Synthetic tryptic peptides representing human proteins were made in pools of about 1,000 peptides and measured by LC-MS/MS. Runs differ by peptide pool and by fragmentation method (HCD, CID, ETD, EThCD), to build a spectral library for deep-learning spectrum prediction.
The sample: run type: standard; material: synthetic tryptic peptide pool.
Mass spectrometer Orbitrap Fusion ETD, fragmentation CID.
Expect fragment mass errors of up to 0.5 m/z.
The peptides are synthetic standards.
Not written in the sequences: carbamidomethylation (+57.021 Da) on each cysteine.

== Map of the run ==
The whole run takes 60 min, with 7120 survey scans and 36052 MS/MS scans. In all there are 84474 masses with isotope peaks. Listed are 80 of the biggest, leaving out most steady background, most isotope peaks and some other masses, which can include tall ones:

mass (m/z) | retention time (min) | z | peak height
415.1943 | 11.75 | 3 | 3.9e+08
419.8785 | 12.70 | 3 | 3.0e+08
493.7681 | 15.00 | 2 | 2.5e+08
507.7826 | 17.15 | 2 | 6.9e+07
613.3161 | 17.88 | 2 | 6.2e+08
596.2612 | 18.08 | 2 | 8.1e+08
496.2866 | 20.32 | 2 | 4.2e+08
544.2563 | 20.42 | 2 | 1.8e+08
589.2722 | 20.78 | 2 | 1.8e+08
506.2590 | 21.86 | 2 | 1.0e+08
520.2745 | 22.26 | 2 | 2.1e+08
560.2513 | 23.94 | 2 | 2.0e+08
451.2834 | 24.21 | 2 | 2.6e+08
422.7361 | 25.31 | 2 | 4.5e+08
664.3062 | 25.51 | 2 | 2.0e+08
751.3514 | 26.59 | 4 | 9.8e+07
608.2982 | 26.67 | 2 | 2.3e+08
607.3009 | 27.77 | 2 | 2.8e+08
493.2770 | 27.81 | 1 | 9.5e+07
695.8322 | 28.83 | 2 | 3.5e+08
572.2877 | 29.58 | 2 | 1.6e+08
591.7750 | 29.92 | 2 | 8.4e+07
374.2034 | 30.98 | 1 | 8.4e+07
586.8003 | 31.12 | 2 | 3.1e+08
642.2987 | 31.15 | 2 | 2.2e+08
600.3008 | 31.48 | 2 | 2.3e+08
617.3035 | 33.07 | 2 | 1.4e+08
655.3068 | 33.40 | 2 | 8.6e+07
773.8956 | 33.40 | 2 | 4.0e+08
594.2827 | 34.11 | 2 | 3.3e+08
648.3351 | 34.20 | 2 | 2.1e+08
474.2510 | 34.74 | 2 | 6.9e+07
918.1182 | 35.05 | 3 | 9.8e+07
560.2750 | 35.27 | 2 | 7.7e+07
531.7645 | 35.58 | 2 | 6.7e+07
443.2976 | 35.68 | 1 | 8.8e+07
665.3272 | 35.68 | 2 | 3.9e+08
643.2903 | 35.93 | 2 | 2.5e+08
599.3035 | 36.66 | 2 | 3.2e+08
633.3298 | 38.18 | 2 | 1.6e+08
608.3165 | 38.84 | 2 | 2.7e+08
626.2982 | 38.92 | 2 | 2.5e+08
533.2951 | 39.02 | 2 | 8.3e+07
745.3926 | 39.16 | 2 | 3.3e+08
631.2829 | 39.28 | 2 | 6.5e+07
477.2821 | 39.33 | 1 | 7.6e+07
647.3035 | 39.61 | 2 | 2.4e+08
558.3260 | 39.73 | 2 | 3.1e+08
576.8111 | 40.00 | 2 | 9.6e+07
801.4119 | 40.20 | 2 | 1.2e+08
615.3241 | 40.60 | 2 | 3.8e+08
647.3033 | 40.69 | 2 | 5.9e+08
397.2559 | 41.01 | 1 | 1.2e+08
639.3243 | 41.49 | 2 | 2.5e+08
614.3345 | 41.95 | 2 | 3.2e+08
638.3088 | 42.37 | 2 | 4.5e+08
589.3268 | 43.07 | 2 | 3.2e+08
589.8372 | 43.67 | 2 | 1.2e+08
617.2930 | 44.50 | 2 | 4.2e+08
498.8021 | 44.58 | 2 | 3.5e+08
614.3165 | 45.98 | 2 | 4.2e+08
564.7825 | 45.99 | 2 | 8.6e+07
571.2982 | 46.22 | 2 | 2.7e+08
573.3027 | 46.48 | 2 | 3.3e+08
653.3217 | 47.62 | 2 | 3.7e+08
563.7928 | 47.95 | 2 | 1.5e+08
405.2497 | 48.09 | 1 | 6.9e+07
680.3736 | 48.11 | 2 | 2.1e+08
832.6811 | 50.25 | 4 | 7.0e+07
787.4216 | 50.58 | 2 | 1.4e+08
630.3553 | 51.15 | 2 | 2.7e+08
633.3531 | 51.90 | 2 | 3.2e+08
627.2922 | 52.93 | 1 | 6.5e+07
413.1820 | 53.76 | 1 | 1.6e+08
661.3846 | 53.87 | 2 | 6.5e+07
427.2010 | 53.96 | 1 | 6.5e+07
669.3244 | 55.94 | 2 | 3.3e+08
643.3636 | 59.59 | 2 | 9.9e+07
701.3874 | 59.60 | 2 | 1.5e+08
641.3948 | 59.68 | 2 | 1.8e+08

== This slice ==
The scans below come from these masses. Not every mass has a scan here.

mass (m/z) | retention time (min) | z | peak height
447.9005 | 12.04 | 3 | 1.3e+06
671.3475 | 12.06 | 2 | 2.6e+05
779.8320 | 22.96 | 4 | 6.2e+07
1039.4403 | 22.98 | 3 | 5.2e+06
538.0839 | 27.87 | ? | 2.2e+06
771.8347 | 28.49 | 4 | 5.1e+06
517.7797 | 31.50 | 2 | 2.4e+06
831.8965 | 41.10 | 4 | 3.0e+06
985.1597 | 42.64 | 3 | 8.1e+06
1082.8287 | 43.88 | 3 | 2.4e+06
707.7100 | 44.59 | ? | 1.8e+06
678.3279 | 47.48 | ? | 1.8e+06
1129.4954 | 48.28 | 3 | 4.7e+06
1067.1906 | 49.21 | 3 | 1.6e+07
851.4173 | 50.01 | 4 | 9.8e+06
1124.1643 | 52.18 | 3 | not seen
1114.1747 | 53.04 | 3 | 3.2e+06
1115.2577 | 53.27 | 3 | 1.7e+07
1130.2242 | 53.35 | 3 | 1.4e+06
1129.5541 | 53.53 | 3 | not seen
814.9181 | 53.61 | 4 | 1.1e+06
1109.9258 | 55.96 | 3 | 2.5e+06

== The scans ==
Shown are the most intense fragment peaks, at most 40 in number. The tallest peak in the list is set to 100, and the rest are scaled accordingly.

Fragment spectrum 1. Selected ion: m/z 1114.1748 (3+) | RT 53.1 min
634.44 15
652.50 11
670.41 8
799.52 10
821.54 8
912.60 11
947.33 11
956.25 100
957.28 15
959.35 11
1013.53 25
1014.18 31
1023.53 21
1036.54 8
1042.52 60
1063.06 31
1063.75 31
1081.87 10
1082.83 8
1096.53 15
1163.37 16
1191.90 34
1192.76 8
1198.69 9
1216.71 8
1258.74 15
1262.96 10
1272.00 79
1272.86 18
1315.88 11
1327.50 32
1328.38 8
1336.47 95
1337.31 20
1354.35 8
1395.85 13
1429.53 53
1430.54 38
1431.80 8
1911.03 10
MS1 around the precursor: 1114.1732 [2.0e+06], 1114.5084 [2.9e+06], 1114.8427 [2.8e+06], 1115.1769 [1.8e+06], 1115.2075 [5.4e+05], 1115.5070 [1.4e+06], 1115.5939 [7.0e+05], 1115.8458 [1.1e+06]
Explained peaks: 634.44 [y5], 912.60 [y7 +YD], 1258.74 [y10 +SCV], 1395.85 [y11 +H], 821.54 [y13(2+) +FV], 1911.03 [y16 +PTA], 956.25 [y16(2+)], 1013.53 [y17(2+) +D], 1063.06 [y18(2+) +V], 1163.37 [y20(2+) +TV], 1191.90 [y21(2+) +G], 1272.00 [y22(2+) +C], 1336.47 [y23(2+) +E], 1429.53 [y24(2+) +W], 1023.53 [y26(3+) +PL], 670.41 [b6], 799.52 [b7 +E], 959.35 [b8 +C], 1216.71 [b11 +GTV], 1315.88 [b12 +V], 1354.35 [b24(2+)], 1262.96 [y22-H2O(2+)], 652.50 [b6-H2O], 1198.69 [b11-H2O], 947.33 [y16-H2O(2+) or y24-H2O(3+)]
First choice: TDGPLWECGTVVDPTAFVHSCVYDLCSVR
Confidence: 0.90

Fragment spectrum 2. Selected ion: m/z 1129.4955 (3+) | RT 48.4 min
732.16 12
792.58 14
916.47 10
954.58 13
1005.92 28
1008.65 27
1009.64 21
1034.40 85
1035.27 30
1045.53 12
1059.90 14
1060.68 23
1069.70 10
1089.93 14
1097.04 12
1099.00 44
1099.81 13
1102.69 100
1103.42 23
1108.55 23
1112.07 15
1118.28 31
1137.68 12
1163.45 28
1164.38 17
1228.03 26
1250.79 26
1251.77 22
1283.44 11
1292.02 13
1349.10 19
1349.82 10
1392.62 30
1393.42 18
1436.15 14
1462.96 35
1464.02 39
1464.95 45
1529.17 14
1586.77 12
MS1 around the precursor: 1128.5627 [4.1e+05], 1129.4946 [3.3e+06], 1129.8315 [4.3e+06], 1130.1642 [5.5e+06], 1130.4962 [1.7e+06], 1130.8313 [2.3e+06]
Explained peaks: 792.58 [y7], 1008.65 [y9 +SE], 1137.68 [y10 +E], 1250.79 [y11 +L], 1462.96 [y13 +PD], 732.16 [y13(2+)], 1005.92 [y17(2+)], 1034.40 [y18(2+) +G], 1099.00 [y19(2+) +E], 1163.45 [y20(2+) +E], 1228.03 [y21(2+) +E], 1292.02 [y22(2+) +Q], 1349.10 [y23(2+) +N], 1392.62 [y24(2+) +S], 1464.02 [y26(2+) +GS], 1529.17 [y27(2+) +E], 916.47 [b9-NH3], 1045.53 [b10-NH3], 1009.64 [y9 iso1], 1251.77 [y11 iso1]
First choice: QSDEGSSNQEEEGPRM[Oxidation]FPDLESEFQAAISR
Confidence: 0.99

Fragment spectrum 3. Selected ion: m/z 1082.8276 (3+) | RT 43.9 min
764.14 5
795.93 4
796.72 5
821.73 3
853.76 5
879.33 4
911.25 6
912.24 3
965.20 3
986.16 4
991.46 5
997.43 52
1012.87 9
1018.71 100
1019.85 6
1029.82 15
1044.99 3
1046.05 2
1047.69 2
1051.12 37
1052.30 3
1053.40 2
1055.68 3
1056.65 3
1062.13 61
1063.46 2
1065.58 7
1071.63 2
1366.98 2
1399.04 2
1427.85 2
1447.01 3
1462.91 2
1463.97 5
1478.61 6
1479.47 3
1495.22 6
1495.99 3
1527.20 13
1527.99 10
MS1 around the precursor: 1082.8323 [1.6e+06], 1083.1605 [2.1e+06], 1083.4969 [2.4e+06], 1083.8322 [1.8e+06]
Explained peaks: 795.93 [y12(2+)]
First choice: PPPPGTQGVVYFADDDNTYSRELFEEM[Oxidation]R
Confidence: 0.40

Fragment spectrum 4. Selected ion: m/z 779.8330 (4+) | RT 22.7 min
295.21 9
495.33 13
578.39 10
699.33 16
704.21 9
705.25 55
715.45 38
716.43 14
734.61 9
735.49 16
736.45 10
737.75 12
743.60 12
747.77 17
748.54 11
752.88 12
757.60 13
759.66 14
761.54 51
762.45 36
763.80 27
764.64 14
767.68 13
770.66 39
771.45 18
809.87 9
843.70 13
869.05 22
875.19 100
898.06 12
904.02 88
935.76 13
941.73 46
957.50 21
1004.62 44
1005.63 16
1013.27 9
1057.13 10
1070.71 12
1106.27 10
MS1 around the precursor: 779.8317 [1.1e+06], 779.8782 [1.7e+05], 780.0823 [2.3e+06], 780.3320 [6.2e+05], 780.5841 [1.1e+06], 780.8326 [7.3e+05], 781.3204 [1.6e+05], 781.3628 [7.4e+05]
Explained peaks: 578.39 [y6], 1004.62 [y10], 843.70 [y17(2+)], 1013.27 [y20(2+) +SDH], 1070.71 [y21(2+) +D], 1106.27 [y22(2+) +A], 761.54 [y23(3+) +A], 875.19 [y26(3+) +PDQ], 904.02 [y27(3+) +S], 941.73 [y28(3+) +L], 295.21 [b2 +M[Oxidation]M[Oxidation]], 495.33 [b4 +LS], 1057.13 [b20(2+)], 705.25 [b20(3+)], 737.75 [y22(3+) or b21(3+)], 1005.63 [y10 iso1]
First choice: M[Oxidation]M[Oxidation]LSPDQAADSDHPSSAHSDPESLGGTDTK
Confidence: 0.90

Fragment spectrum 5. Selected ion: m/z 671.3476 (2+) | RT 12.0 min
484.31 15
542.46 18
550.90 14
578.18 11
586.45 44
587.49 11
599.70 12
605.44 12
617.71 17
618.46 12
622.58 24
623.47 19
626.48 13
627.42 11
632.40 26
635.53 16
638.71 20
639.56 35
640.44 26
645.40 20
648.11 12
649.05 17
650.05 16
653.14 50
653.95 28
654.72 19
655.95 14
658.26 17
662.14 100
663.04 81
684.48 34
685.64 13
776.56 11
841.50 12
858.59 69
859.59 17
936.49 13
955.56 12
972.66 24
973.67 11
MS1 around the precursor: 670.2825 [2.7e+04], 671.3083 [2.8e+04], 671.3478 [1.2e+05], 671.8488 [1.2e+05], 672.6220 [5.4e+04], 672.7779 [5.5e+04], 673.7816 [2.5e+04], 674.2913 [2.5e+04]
Explained peaks: 632.40 [y5], 858.59 [y7 +PE], 972.66 [y8 +N], 550.90 [y9(2+) +Q], 586.45 [y10(2+) +A], 484.31 [b5], 841.50 [y7-NH3], 955.56 [y8-NH3], 662.14 [prec-H2O(2+)], 859.59 [y7 iso1], 973.67 [y8 iso1]
First choice: GLAQNPENQSRK
Confidence: 0.90

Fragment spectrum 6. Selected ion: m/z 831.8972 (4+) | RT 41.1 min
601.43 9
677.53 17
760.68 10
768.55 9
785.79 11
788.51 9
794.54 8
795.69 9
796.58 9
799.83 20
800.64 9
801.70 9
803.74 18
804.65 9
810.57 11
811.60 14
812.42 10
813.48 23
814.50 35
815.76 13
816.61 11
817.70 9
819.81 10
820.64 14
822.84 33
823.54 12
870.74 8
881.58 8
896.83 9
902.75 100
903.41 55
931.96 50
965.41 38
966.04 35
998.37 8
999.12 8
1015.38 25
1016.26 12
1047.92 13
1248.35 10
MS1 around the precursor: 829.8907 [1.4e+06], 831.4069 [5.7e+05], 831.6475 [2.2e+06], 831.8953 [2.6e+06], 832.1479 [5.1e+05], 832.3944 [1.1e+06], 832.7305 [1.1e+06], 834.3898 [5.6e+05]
Explained peaks: 1015.38 [y18(2+)], 1248.35 [y22(2+)], 902.75 [y24(3+) +PI], 965.41 [y26(3+) +TS]
First choice: SPFVTSPISMTM[Oxidation]PPHGSLQGYQTYGHFPSR as its M+1 isotope
Confidence: 0.40
Other candidates: SPFVTSPISM[Oxidation]TMPPHGSLQGYQTYGHFPSR as its M+1 isotope (prob. 0.25)
Too few site-determining ions to place the modification firmly.

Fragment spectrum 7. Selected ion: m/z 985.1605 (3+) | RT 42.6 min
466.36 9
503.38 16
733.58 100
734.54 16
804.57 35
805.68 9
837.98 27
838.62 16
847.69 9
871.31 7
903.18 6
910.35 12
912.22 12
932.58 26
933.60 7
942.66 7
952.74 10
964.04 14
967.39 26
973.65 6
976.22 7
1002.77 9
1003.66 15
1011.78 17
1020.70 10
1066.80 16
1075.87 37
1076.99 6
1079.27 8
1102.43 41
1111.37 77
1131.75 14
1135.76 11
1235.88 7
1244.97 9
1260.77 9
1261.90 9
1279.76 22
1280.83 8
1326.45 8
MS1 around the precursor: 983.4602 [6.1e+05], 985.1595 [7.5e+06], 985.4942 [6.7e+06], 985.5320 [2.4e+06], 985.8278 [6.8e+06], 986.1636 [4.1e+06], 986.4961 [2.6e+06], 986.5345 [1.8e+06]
Explained peaks: 466.36 [y3 +YQR], 733.58 [y6 +PGL], 804.57 [y7 +A], 932.58 [y8 +Q], 1003.66 [y9 +A], 1131.75 [y10 +Q], 1260.77 [y11 +E], 837.98 [y15(2+)], 1020.70 [b10], 1135.76 [b11 +D], 1279.76 [b13 +GS], 847.69 [b17(2+)], 912.22 [b18(2+) +E], 976.22 [b19(2+) +Q], 1011.78 [b20(2+) +A], 1075.87 [b21(2+) +Q], 1111.37 [b22(2+) +A], 1244.97 [b25(2+) +PGL], 1326.45 [b26(2+) +Y], 903.18 [b18-H2O(2+)], 1066.80 [b21-H2O(2+)], 1102.43 [b22-H2O(2+)], 1235.88 [b25-H2O(2+)], 910.35 [y17(2+) or y25(3+)], 967.39 [b19-H2O(2+) or y18(2+)], 1002.77 [b20-H2O(2+) or b10-H2O], 734.54 [y6 iso1], 805.68 [y7 iso1], 933.60 [y8 iso1], 1261.90 [y11 iso1], 1280.83 [b13 iso1]
First choice: APGFLQLHGVDGSPGM[Oxidation]LEQAQAPGLYQR
Confidence: 0.90

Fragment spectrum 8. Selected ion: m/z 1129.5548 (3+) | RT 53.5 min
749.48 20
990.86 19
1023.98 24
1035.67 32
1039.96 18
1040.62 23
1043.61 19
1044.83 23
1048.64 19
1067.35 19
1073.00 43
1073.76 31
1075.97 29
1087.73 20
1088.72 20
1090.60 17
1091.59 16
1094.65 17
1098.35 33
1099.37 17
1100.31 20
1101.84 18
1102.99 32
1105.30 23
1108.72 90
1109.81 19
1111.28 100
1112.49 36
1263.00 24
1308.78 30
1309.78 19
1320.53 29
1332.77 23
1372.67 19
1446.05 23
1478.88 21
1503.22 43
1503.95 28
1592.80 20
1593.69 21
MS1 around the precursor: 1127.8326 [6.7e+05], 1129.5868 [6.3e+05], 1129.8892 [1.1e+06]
Explained peaks: 749.48 [y7], 1090.60 [y10 +LLD], 1308.78 [y12 +AF], 1087.73 [y19(2+)], 1446.05 [y25(2+)], 1073.00 [y28(3+) +LVN], 1478.88 [b13], 990.86 [b17(2+)], 1039.96 [b18(2+) +V], 1075.97 [b19(2+) +A], 1023.98 [y18(2+) or b27(3+)], 1309.78 [y12 iso1]
First choice: GILVNM[Oxidation]DNNIIQHYSNHVAFLLDMGELDGK
Confidence: 0.90

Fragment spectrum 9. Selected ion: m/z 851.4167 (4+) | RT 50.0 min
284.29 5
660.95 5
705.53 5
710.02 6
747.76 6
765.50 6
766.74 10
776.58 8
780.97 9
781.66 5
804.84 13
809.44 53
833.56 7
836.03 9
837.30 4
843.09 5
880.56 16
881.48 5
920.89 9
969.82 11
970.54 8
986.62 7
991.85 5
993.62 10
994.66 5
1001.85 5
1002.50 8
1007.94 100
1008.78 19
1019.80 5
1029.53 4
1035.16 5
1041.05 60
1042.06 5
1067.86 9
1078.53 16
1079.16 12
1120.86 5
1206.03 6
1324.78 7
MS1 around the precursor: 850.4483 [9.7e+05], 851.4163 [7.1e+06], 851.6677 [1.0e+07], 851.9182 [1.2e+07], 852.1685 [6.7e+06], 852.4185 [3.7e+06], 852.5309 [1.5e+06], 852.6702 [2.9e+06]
Explained peaks: 765.50 [y7], 880.56 [y8 +D], 993.62 [y9 +L], 780.97 [y14(2+)], 920.89 [y24(3+)], 969.82 [y25(3+) +M[Oxidation]], 1007.94 [y26(3+) +N], 1078.53 [y28(3+) +LV], 284.29 [b3 +GIL], 660.95 [b17(3+)], 766.74 [b20(3+) +VAF], 1206.03 [b21(2+) +L], 970.54 [b9-NH3], 994.66 [y9 iso1]
First choice: GILVNM[Oxidation]DNNIIQHYSNHVAFLLDM[Oxidation]GELDGK
Confidence: 0.90

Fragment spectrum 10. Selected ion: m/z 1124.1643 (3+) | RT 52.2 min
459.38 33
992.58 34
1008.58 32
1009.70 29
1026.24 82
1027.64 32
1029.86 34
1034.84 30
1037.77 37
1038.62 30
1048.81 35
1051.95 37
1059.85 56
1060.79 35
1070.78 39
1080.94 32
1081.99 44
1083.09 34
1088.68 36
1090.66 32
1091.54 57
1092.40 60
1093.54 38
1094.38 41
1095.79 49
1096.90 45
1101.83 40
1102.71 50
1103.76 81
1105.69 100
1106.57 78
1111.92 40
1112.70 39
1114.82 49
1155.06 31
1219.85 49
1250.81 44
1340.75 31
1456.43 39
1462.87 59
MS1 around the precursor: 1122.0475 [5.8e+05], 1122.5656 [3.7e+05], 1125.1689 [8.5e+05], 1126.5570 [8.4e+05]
Compared with scan 2, the neutral mass is about 15.99 Da lighter. The peaks in common include that scan's y9, y11 and y13. Shifted by that mass, divided by the ion's charge: that scan's y18(2+) to 1026.24, y19(2+) to 1090.66, y20(2+) to 1155.06, y21(2+) to 1219.85, y23(2+) to 1340.75.
Explained peaks: 1008.58 [y9], 1250.81 [y11 +LE], 1462.87 [y13 +PD], 1026.24 [y18(2+)], 1090.66 [y19(2+) +E], 1155.06 [y20(2+) +E], 1219.85 [y21(2+) +E], 1340.75 [y23(2+) +NQ], 1456.43 [y26(2+) +GSS]
First choice: QSDEGSSNQEEEGPRMFPDLESEFQAAISR
Confidence: 0.90

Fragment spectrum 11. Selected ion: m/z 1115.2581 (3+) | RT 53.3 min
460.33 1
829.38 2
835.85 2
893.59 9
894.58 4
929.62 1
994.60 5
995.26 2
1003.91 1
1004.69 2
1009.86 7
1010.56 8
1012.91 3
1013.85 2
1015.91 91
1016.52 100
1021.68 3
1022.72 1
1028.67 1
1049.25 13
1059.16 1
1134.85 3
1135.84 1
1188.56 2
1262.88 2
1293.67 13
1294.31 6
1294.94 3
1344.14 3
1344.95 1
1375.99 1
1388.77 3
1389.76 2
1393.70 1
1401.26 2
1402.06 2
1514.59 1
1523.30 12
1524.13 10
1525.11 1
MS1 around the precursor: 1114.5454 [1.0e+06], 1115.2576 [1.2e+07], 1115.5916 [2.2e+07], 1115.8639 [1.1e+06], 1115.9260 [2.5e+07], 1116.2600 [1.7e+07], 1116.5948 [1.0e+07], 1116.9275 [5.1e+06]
Explained peaks: 893.59 [y8], 1021.68 [y9 +Q], 1134.85 [y10 +L], 1293.67 [y23(2+)], 1344.14 [y24(2+) +T], 1015.91 [y27(3+) +PM[Oxidation]N], 894.58 [y8 iso1], 1022.72 [y9 iso1], 1135.84 [y10 iso1]
First choice: SLVPM[Oxidation]NTPICVVCEAPLALQLQPQASLHLK
Confidence: 0.90

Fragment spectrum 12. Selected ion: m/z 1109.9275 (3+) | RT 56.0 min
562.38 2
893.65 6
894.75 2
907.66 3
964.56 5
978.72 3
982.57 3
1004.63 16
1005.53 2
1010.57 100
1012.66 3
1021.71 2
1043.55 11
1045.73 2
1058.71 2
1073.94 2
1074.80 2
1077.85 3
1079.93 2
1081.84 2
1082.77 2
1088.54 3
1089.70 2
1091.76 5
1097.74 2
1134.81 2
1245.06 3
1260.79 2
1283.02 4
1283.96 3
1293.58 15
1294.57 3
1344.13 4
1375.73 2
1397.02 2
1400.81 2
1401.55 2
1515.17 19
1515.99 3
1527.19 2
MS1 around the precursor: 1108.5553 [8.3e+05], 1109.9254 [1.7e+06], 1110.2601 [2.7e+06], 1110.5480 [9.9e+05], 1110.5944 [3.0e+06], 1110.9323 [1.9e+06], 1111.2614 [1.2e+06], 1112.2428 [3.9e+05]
Against scan 11, the neutral mass is about 15.99 Da lighter. The peaks in common include scan 11's y8 and y9. Moved by the same mass, divided by the ion's charge: scan 11's y27(3+) to 1010.57.
Explained peaks: 893.65 [y8], 1021.71 [y9 +Q], 1515.17 [y27(2+)], 1010.57 [y27(3+)], 1043.55 [y28(3+) +V], 1097.74 [b20(2+)], 1088.54 [b20-H2O(2+)], 1293.58 [b12-H2O or y23(2+)], 894.75 [y8 iso1]
First choice: SLVPMNTPICVVCEAPLALQLQPQASLHLK
Confidence: 0.90

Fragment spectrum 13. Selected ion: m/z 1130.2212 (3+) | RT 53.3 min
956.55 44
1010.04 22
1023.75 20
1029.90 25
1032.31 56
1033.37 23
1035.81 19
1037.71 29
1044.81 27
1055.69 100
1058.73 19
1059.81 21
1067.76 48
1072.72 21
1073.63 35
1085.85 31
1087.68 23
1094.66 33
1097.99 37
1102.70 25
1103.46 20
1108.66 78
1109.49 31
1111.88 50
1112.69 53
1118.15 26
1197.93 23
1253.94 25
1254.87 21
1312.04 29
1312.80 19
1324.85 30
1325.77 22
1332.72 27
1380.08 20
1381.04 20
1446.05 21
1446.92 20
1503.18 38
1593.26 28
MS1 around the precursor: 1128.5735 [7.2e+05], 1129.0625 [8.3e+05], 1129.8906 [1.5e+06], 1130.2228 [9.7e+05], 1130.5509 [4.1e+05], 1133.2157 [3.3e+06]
Explained peaks: 1253.94 [y11], 1324.85 [y12 +A], 1503.18 [y26(2+)], 1073.63 [y28(3+) +LV], 1085.85 [b10], 1446.05 [y25(2+) or b13-H2O], 1325.77 [y12 iso1]
First choice: GILVN[Deamidated]MDNNIIQHYSNHVAFLLDM[Oxidation]GELDGK as its M+1 isotope
Confidence: 0.20
Other candidates: GILVNMDN[Deamidated]NIIQHYSNHVAFLLDM[Oxidation]GELDGK as its M+1 isotope (prob. 0.15); GILVNMDNN[Deamidated]IIQHYSNHVAFLLDM[Oxidation]GELDGK as its M+1 isotope (prob. 0.10)

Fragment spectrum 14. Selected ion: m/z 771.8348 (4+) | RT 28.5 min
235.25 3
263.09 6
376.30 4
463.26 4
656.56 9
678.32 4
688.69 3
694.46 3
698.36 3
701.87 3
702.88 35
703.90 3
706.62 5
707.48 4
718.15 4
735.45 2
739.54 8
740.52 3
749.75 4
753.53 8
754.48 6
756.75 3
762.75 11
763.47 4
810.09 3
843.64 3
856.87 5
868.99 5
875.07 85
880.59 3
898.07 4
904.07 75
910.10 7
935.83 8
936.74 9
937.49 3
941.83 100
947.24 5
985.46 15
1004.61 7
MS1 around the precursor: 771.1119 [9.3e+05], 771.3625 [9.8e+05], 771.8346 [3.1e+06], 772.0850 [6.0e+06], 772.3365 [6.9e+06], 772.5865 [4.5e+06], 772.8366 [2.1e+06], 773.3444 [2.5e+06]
Compared with scan 4, the neutral mass is about 31.99 Da lighter. Shared peaks include that scan's y10, y17(2+), y26(3+), y27(3+) and y28(3+). Shifted by that mass: scan 4's b2 to 263.09, b4 to 463.26.
Explained peaks: 1004.61 [y10], 843.64 [y17(2+)], 875.07 [y26(3+)], 904.07 [y27(3+) +S], 941.83 [y28(3+) +L], 985.46 [y29(3+) +M], 263.09 [b2 +MM], 376.30 [b3 +L], 463.26 [b4 +S], 235.25 [a2]
First choice: MMLSPDQAADSDHPSSAHSDPESLGGTDTK
Confidence: 0.60

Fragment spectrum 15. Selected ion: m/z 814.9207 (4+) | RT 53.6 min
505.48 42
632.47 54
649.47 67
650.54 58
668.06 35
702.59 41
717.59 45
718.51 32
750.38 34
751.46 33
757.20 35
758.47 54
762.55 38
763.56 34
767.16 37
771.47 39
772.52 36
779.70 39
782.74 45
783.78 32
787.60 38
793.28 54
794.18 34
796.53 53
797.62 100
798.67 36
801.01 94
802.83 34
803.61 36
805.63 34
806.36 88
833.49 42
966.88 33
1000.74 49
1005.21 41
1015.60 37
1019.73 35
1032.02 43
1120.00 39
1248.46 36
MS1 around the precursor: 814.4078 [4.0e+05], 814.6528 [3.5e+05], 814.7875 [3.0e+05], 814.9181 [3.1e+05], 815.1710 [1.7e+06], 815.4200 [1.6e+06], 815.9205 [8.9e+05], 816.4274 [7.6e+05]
Explained peaks: 649.47 [y5], 762.55 [y6 +L], 833.49 [y7 +A], 1019.73 [y8 +W], 505.48 [b10(2+)], 668.06 [b13(2+) +PVE], 717.59 [b14(2+) +V], 767.16 [b15(2+) +V], 1120.00 [b22(2+)], 1248.46 [b24(2+) +WA]
First choice: HLLHLPGLGAPVEVVDMGGTEDWALCQTLK
Confidence: 0.90

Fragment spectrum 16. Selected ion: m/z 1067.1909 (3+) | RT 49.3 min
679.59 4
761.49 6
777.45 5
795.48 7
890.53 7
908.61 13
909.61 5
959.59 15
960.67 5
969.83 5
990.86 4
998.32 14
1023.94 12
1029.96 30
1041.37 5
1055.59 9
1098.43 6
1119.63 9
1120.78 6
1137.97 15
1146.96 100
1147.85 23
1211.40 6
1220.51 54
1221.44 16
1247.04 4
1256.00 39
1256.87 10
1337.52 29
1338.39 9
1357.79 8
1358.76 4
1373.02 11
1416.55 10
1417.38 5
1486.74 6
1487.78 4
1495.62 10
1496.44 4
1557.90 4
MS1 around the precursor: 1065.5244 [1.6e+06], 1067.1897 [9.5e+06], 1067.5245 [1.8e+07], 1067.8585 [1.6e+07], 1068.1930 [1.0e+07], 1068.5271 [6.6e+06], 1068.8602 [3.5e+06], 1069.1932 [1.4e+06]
Explained peaks: 959.59 [y8], 1119.63 [y9 +C], 1357.79 [y11 +HT], 679.59 [y11(2+)], 1486.74 [y12 +E], 1557.90 [y13 +A], 969.83 [y17(2+)], 998.32 [y18(2+) +G], 1098.43 [y20(2+) +SL], 1146.96 [y21(2+) +P], 1256.00 [y23(2+) +AF], 1337.52 [y24(2+) +Y], 1373.02 [y25(2+) +A], 1416.55 [y26(2+) +S], 1495.62 [y28(2+) +GT], 1029.96 [y29(3+) +P], 761.49 [b8], 908.61 [b9 +F], 990.86 [b20(2+)], 1041.37 [b21(2+) +T], 1211.40 [y22-H2O(2+)], 890.53 [b9-H2O], 1023.94 [y29-H2O(3+) or y29-NH3(3+)], 1220.51 [y22(2+) or y10], 909.61 [b9 iso1], 1120.78 [y9 iso1], 1358.76 [y11 iso1], 1487.78 [y12 iso1]
First choice: IPGTSAYAFPSLGPVALAEHTCPCGEVLER
Confidence: 0.99

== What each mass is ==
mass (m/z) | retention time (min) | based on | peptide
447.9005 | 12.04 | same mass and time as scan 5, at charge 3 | GLAQNPENQSRK
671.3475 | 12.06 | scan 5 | GLAQNPENQSRK
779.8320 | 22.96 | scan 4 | M[Oxidation]M[Oxidation]LSPDQAADSDHPSSAHSDPESLGGTDTK
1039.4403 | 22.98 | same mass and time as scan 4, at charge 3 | M[Oxidation]M[Oxidation]LSPDQAADSDHPSSAHSDPESLGGTDTK
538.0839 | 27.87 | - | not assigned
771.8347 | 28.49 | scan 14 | MMLSPDQAADSDHPSSAHSDPESLGGTDTK (uncertain)
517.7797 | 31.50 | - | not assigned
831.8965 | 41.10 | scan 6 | SPFVTSPISMTM[Oxidation]PPHGSLQGYQTYGHFPSR as its M+1 isotope (only a guess)
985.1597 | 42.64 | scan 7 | APGFLQLHGVDGSPGM[Oxidation]LEQAQAPGLYQR
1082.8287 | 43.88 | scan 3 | PPPPGTQGVVYFADDDNTYSRELFEEM[Oxidation]R (only a guess)
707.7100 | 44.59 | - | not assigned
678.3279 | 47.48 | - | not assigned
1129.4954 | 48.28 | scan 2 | QSDEGSSNQEEEGPRM[Oxidation]FPDLESEFQAAISR
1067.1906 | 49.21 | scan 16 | IPGTSAYAFPSLGPVALAEHTCPCGEVLER
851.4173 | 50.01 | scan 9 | GILVNM[Oxidation]DNNIIQHYSNHVAFLLDM[Oxidation]GELDGK
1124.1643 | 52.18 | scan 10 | QSDEGSSNQEEEGPRMFPDLESEFQAAISR
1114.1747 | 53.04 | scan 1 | TDGPLWECGTVVDPTAFVHSCVYDLCSVR
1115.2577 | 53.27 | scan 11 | SLVPM[Oxidation]NTPICVVCEAPLALQLQPQASLHLK
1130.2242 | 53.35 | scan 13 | GILVN[Deamidated]MDNNIIQHYSNHVAFLLDM[Oxidation]GELDGK as its M+1 isotope (only a guess)
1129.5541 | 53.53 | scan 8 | GILVNM[Oxidation]DNNIIQHYSNHVAFLLDMGELDGK
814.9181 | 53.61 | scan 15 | HLLHLPGLGAPVEVVDMGGTEDWALCQTLK
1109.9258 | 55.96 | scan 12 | SLVPMNTPICVVCEAPLALQLQPQASLHLK